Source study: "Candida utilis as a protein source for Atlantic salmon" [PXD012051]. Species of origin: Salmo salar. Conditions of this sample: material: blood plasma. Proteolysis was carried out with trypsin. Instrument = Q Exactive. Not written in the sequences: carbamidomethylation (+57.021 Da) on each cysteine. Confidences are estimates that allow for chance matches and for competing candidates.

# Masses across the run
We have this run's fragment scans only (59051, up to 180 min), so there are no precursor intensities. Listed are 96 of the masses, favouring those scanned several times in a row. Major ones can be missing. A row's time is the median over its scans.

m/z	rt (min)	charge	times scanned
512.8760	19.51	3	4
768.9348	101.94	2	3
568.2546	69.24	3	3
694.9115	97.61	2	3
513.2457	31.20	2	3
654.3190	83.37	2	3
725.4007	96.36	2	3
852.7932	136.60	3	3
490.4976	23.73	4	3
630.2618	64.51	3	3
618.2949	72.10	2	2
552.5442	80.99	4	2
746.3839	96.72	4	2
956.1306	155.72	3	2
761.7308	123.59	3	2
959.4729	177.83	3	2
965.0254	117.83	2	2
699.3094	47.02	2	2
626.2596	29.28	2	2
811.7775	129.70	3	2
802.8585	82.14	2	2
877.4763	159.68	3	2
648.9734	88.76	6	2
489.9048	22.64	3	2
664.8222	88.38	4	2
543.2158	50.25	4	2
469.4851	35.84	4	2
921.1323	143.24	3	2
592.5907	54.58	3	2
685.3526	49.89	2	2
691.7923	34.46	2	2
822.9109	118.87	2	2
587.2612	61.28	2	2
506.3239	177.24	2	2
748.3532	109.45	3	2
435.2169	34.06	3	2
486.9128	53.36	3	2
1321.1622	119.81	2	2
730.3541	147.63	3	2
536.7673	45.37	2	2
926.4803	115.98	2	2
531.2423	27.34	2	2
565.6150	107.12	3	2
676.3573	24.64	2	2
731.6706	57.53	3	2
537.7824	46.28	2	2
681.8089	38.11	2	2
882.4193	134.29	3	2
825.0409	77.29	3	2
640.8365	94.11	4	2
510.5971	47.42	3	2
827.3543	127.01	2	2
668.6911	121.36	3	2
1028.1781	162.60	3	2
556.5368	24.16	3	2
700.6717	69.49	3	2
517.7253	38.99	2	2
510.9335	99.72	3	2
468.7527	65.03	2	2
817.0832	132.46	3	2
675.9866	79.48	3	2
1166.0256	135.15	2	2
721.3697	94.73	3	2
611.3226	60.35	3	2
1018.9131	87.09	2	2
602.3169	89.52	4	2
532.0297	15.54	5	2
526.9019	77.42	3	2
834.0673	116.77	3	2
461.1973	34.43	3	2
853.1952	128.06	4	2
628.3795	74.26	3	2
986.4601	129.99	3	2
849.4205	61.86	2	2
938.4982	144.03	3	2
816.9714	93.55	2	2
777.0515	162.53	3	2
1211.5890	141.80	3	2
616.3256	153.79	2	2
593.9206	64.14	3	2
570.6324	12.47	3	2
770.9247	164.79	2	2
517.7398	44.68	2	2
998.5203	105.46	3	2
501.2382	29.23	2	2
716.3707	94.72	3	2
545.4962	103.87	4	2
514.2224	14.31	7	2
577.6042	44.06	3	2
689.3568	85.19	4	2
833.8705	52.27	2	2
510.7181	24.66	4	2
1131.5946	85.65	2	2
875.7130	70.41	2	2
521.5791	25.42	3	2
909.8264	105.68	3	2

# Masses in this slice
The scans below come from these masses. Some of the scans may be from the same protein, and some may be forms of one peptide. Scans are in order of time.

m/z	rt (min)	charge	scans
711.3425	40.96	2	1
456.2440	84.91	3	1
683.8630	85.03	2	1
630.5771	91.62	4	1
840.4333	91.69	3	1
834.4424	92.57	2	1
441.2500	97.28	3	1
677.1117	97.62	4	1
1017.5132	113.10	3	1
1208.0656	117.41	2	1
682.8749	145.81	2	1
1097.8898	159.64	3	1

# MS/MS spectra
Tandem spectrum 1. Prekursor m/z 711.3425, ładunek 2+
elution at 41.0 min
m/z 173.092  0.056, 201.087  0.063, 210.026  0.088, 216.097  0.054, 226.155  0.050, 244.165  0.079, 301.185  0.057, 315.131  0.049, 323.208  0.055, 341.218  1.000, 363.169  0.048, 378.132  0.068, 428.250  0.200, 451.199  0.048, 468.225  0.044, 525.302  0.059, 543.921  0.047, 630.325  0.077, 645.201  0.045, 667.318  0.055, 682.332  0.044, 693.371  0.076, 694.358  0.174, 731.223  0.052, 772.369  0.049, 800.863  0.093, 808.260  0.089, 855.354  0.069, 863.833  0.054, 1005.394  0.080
Peak assignments: 244.165: y2, 341.218: y3, 428.250: y4, 525.302: y5, 216.097: b2, 226.155: y2-H2O, 323.208: y3-H2O
Leading candidate: QSHEEGLN(deam)PSPPK as its M+1 isotope
Match confidence: 45%
Next best: QSHEEGLNPSPPK as its M+2 isotope - 20%
Source protein: DmX-like protein 1 (dmxl1, A0ABM3DWH0), if the peptide is right

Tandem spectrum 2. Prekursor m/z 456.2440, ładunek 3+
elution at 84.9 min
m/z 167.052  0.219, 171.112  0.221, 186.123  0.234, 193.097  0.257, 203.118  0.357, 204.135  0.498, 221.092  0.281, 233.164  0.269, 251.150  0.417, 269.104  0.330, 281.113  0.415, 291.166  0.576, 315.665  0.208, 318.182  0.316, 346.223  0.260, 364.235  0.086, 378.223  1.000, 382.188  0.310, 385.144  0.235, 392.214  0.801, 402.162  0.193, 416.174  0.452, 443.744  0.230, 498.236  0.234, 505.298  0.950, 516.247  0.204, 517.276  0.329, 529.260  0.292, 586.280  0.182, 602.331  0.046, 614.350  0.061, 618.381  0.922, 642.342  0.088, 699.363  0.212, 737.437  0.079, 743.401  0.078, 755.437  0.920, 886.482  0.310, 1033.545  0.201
Peak assignments: 204.135: y2, 291.166: y3, 392.214: y4, 505.298: y5, 618.381: y6, 755.437: y7, 378.223: y7 2+, 886.482: y8, 443.744: y8 2+, 1033.545: y9, 517.276: y9 2+, 602.331: y11 2+, 221.092: b2, 186.123: y2-H2O, 737.437: y7-H2O, 193.097: a2, 171.112: internal GI, 251.150: internal HL, 269.104: internal MH, 318.182: internal GIF, 364.235: internal HLI, 382.188: internal MHL, 416.174: internal FMH, 529.260: internal IFMH
Leading candidate: YGIFMHLITSGK
Match confidence: 99%
Source protein: Apolipoprotein B-100 isoform X1 (apobb.1, A0A1S3M8X5)

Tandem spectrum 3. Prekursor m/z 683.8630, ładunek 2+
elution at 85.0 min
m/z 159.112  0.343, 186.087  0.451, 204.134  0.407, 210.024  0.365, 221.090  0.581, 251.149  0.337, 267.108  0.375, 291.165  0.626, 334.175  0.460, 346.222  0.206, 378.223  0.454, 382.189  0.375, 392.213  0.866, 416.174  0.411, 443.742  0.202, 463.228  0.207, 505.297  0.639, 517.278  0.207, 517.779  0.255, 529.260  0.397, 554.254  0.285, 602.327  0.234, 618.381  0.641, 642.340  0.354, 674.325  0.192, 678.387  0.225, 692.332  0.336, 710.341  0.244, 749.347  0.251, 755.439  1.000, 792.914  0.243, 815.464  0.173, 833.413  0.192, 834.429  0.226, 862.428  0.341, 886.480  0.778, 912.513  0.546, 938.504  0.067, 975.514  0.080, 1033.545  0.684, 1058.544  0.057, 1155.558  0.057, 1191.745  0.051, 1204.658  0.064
Same neutral mass as scan 2, at another charge and at about the same time. Recurring here: scan 2's y6, y7, y7 2+, y8, y8 2+, y9, y9 2+ and y11 2+.
Peak assignments: 204.134: y2, 291.165: y3, 392.213: y4, 505.297: y5, 618.381: y6, 755.439: y7, 378.223: y7 2+, 886.480: y8, 443.742: y8 2+, 1033.545: y9, 517.278: y9 2+, 602.327: y11 2+, 221.090: b2, 334.175: b3, 749.347: b6, 862.428: b7, 975.514: b8, 463.228: b4-H2O, 1058.544: b9-H2O, 834.429: a7, 251.149: internal HL, 382.189: internal MHL, 416.174: internal FMH, 529.260: internal IFMH, 517.779: y9 2+ isotope
Leading candidate: YGIFMHLITSGK
Match confidence: 99%
Source protein: Apolipoprotein B-100 isoform X1 (apobb.1, A0A1S3M8X5)

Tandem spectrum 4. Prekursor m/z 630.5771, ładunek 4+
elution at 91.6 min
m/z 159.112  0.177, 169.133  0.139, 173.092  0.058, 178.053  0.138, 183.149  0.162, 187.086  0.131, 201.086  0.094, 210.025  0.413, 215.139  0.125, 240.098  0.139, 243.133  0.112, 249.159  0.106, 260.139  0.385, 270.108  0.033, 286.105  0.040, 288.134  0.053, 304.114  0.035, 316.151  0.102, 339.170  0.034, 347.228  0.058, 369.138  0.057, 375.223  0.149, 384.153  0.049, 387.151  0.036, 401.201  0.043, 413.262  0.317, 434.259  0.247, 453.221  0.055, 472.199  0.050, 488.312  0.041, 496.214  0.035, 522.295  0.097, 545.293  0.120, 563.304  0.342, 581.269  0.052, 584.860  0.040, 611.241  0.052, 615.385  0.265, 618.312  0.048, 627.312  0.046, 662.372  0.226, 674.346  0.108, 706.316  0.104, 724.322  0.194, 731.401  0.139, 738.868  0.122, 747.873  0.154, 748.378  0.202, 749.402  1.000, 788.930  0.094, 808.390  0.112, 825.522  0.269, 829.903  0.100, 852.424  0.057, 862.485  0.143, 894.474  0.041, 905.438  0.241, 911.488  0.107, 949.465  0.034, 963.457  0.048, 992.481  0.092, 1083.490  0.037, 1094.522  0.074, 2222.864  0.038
Peak assignments: 347.228: y3, 434.259: y4, 563.304: y5, 662.372: y6, 749.402: y7, 862.485: y8, 201.086: b2, 387.151: b4, 611.241: b6, 724.322: b7, 852.424: b8, 747.873: b14 2+, 545.293: y5-H2O, 731.401: y7-H2O, 369.138: b4-H2O, 706.316: b7-H2O, 674.346: b13-H2O 2+, 738.868: b14-H2O 2+, 173.092: a2, 286.105: internal ESS-H2O, 304.114: internal ESS, 316.151: internal SVE, 401.201: internal LEGT, 748.378: b14 2+ isotope
Leading candidate: AEADHSLKLEGTLEYISVESSIK
Match confidence: 99%
Source protein: Apolipoprotein B-100 isoform X1 (apobb.1, A0A1S3M8X5)

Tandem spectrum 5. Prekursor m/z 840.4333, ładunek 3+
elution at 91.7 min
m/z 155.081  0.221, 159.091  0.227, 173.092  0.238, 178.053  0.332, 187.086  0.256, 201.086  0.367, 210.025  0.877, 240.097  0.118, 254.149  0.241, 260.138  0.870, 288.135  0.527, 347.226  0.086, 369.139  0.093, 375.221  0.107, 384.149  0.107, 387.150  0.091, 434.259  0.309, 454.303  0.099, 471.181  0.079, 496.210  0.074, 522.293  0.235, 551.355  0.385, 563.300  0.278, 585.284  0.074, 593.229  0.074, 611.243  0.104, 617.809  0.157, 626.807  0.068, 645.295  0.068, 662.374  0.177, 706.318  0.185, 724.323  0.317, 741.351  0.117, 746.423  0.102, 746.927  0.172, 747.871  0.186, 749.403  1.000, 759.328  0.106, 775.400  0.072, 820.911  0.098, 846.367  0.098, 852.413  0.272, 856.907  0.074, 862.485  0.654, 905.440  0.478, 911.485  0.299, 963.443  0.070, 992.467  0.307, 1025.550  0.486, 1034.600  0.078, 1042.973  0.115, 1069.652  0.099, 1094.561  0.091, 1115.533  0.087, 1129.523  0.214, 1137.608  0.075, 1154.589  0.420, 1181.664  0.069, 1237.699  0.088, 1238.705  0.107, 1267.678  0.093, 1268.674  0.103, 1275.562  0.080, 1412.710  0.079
The same neutral mass as scan 4, in a different charge state and at about the same time. Recurring here: that scan's b8, b14 2+, y3, y4, y5, y6, y7 and y8.
Peak assignments: 347.226: y3, 434.259: y4, 563.300: y5, 662.374: y6, 749.403: y7, 862.485: y8, 1025.550: y9, 1154.589: y10, 1267.678: y11, 201.086: b2, 387.150: b4, 611.243: b6, 724.323: b7, 852.413: b8, 1094.561: b10, 626.807: b12 2+, 747.871: b14 2+, 369.139: b4-H2O, 593.229: b6-H2O, 706.318: b7-H2O, 617.809: b12-H2O 2+, 173.092: a2, 1268.674: y11 isotope
Leading candidate: AEADHSLKLEGTLEYISVESSIK
Match confidence: 99%
Source protein: Apolipoprotein B-100 isoform X1 (apobb.1, A0A1S3M8X5)
Apparently also in the isolation window: TWEQEMYHGLIHSPGNDFIDK [z=3] - 288.135: b2, 375.221: y3, 522.293: y4, 992.467: y9, 1129.523: y10, 1412.710: y13

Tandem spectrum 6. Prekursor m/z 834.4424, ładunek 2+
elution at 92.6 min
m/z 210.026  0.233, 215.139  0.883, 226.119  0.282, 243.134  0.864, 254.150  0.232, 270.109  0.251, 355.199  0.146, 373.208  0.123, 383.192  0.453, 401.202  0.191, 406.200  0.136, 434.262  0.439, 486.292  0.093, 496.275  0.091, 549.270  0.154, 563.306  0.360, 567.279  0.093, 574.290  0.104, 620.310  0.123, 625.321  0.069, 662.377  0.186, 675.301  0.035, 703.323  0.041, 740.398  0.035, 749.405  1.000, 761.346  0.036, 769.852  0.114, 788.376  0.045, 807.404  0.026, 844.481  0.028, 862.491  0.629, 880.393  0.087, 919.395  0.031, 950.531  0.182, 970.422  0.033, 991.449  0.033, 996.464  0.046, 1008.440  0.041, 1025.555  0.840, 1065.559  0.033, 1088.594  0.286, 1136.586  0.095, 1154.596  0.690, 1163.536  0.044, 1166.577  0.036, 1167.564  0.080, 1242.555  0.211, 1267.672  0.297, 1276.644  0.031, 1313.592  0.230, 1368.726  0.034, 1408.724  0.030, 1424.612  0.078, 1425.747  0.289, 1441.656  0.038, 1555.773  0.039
Compared with scan 5, the neutral mass is about 851.41 Da lighter. Shared peaks include scan 5's y4, y5, y6, y7, y8, y9, y10 and y11.
Peak assignments: 434.262: y4, 563.306: y5, 662.377: y6, 749.405: y7, 862.491: y8, 1025.555: y9, 1154.596: y10, 1267.672: y11, 1368.726: y12, 1425.747: y13, 243.134: b2, 401.202: b4, 844.481: y8-H2O, 1136.586: y10-H2O, 1408.724: y13-NH3, 383.192: b4-H2O, 496.275: b5-H2O, 625.321: b6-H2O, 788.376: b7-H2O, 215.139: a2, 373.208: a4, 406.200: internal LEY
Leading candidate: LEGTLEYISVESSIK
Match confidence: 99%
Source protein: Apolipoprotein B-100 isoform X1 (apobb.1, A0A1S3M8X5)
Apparently also in the isolation window: MPQASFQEMAGMVDK [z=2] - 549.270: y5, 620.310: y6, 880.393: y8, 919.395: b8, 1242.555: y11, 1313.592: y12, 1441.656: y13

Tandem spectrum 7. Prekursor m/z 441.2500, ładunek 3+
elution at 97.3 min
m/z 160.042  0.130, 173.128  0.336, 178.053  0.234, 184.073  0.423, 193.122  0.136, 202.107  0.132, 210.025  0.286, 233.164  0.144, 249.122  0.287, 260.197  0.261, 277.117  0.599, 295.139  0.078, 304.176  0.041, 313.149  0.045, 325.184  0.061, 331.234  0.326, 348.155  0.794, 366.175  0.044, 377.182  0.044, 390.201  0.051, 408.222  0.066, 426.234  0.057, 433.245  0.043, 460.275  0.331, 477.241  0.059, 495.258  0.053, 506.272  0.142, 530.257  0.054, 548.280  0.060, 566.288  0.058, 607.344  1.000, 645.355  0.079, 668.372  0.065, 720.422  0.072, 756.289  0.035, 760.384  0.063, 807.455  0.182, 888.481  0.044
Peak assignments: 260.197: y2, 331.234: y3, 460.275: y4, 607.344: y5, 304.176: y5 2+, 720.422: y6, 807.455: y7, 325.184: b4-H2O, 426.234: b5-H2O, 348.155: internal FEA, 390.201: internal IFE
Leading candidate: LGATTASIFEALK
Match confidence: 99%
Source protein: Apolipoprotein B-100 isoform X1 (apobb.1, A0A1S3M8X5)

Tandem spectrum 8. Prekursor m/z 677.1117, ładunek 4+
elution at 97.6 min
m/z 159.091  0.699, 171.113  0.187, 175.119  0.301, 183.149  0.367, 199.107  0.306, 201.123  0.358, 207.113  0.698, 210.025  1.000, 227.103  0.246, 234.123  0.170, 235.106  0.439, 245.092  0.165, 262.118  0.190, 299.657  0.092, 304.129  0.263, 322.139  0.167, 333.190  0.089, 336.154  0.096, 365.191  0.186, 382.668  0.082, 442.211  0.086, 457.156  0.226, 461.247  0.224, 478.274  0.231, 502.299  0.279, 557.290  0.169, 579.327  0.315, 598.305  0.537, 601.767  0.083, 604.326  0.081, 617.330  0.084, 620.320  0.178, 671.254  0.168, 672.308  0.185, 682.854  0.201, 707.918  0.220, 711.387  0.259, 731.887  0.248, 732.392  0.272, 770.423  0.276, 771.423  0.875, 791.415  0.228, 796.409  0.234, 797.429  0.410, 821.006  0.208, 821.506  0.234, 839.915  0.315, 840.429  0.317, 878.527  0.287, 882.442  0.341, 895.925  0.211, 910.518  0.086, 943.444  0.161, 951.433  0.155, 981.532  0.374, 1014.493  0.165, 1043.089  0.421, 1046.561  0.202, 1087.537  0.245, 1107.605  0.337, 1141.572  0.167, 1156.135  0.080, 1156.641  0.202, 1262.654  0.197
Peak assignments: 502.299: y5, 617.330: y6, 707.918: y13 2+, 821.006: y15 2+, 878.527: y16 2+, 1043.089: y19 2+, 1107.605: y20 2+, 1156.135: y21 2+, 235.106: b2, 322.139: b3, 304.129: b3-H2O, 207.113: a2, 457.156: internal PEDD, 671.254: internal PEDDVD, 821.506: y15 2+ isotope, 1156.641: y21 2+ isotope
Leading candidate: YASAPEDDVDILVIRVTTKDAGNLK as its M+2 isotope
Match confidence: 90%
Source protein: Apolipoprotein B-100 isoform X1 (apobb.1, A0A1S3M8X5)

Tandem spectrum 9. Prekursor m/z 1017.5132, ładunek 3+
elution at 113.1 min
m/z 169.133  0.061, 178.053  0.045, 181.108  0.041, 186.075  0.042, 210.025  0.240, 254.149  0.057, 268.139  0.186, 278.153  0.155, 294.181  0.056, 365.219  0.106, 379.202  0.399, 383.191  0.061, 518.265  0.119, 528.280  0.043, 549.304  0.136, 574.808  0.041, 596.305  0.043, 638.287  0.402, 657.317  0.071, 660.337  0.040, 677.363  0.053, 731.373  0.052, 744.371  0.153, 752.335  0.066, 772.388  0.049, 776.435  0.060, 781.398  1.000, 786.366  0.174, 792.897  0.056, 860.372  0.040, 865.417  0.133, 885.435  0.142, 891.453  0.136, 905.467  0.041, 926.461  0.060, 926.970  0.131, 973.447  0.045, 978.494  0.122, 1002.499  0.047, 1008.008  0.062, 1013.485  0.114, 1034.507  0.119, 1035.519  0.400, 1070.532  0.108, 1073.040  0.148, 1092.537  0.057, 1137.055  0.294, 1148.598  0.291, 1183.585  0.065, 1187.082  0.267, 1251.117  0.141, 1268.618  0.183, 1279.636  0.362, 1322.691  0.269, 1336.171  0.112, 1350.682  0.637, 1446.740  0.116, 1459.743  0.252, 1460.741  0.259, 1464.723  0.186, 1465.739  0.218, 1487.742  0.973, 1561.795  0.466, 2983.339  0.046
Peak assignments: nothing assigned
Leading candidate: no reliable match

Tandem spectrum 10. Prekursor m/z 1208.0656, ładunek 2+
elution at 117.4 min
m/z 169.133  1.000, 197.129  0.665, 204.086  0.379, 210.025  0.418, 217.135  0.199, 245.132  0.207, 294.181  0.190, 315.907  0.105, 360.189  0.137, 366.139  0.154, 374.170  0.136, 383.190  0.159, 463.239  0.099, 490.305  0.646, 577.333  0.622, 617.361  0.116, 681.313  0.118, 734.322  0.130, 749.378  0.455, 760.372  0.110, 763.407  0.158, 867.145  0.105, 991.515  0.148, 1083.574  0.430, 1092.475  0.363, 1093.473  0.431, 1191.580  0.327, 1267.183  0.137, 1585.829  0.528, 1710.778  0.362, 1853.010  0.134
Peak assignments: 294.181: y2, 490.305: y4, 577.333: y5, 749.378: y7, 991.515: y9, 1191.580: y11, 360.189: internal PVY
Leading candidate: IDTPVYTTDM(ox)AAELEGDSPVFK
Match confidence: 90%
Source protein: Apolipoprotein B-100 isoform X1 (apobb.1, A0A1S3M8X5)

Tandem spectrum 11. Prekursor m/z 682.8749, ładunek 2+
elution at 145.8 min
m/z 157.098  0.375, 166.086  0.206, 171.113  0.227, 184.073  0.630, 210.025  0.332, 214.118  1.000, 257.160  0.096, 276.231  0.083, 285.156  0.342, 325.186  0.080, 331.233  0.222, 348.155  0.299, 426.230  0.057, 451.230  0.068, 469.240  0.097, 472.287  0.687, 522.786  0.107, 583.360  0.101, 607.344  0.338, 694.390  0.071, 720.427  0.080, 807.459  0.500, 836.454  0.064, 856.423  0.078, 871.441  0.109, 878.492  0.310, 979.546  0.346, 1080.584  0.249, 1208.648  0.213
Compared with scan 7, this peptide measures about 43.01 Da heavier. Shared peaks include that scan's y3, y5, y6 and y7.
Peak assignments: 331.233: y3, 607.344: y5, 720.427: y6, 807.459: y7, 878.492: y8, 979.546: y9, 1080.584: y10, 1208.648: y12, 157.098: b1, 214.118: b2, 285.156: b3, 469.240: b5-H2O, 257.160: a3, 348.155: internal FEA
Leading candidate: (carb)-LGATTASIFEALK
Match confidence: 90%
Source protein: Apolipoprotein B-100 isoform X1 (apobb.1, A0A1S3M8X5)

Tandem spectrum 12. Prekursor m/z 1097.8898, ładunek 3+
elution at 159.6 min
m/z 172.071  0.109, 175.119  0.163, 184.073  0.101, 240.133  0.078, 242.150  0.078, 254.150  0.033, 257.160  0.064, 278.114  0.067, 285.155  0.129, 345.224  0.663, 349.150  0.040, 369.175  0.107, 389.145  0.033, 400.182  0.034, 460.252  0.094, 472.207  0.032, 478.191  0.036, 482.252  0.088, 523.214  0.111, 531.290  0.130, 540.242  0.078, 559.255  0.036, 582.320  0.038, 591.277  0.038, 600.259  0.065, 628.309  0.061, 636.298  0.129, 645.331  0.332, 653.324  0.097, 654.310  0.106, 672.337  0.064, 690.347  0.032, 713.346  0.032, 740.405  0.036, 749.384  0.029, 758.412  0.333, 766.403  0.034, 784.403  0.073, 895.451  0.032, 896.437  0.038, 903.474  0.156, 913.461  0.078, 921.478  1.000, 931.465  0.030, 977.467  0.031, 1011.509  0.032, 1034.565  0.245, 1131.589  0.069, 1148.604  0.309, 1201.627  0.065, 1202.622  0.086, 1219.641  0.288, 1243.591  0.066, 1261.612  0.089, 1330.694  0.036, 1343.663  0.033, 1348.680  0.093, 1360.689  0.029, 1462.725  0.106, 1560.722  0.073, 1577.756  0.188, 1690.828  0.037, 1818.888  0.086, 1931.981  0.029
Peak assignments: 175.119: y1, 345.224: y3, 460.252: y4, 531.290: y5, 645.331: y6, 758.412: y7, 921.478: y8, 1034.565: y9, 1148.604: y10, 1219.641: y11, 1348.680: y12, 1462.725: y13, 1577.756: y14, 1690.828: y15, 1818.888: y17, 1931.981: y18, 172.071: b2, 285.155: b3, 400.182: b4, 913.461: b9, 1261.612: b12, 628.309: y6-NH3, 740.405: y7-H2O, 903.474: y8-H2O, 1201.627: y11-H2O, 1202.622: y11-NH3, 1560.722: y14-NH3, 540.242: b6-H2O, 653.324: b7-H2O, 654.310: b7-NH3, 766.403: b8-H2O, 895.451: b9-H2O, 896.437: b9-NH3, 1243.591: b12-H2O, 257.160: a3, 242.150: internal LGA, 278.114: internal YN, 349.150: internal YNA, 478.191: internal EYNA
Leading candidate: GNIDGTILEYNAVLGALDNEANIYLNADGLR
Match confidence: 99%
Source protein: Apolipoprotein B-100 isoform X1 (apobb.1, A0A1S3M8X5)

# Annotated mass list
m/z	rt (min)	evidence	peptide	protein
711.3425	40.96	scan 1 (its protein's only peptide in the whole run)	QSHEEGLN(deam)PSPPK as its M+1 isotope (only a guess)	dmxl1, if the peptide is right (rests on one peptide)
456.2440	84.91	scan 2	YGIFMHLITSGK	apobb.1
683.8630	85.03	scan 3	YGIFMHLITSGK	apobb.1
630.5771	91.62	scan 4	AEADHSLKLEGTLEYISVESSIK	apobb.1
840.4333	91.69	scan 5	AEADHSLKLEGTLEYISVESSIK	apobb.1
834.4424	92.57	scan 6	LEGTLEYISVESSIK	apobb.1
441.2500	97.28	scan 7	LGATTASIFEALK	apobb.1
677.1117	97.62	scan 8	YASAPEDDVDILVIRVTTKDAGNLK as its M+2 isotope	apobb.1
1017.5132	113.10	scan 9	unassigned	-
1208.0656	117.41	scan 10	IDTPVYTTDM(ox)AAELEGDSPVFK	apobb.1
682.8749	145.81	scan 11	(carb)-LGATTASIFEALK	apobb.1
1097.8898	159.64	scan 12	GNIDGTILEYNAVLGALDNEANIYLNADGLR	apobb.1

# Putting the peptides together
- Scans 2, 3, 4, 5, 6, 7, 8, 10, 11 and 12: 7 peptides of Apolipoprotein B-100 isoform X1 (apobb.1, A0A1S3M8X5). These scans cover residues 3055-3067, 3166-3219, 3332-3353, 3479-3503 and 3538-3549 of its 3630 residues.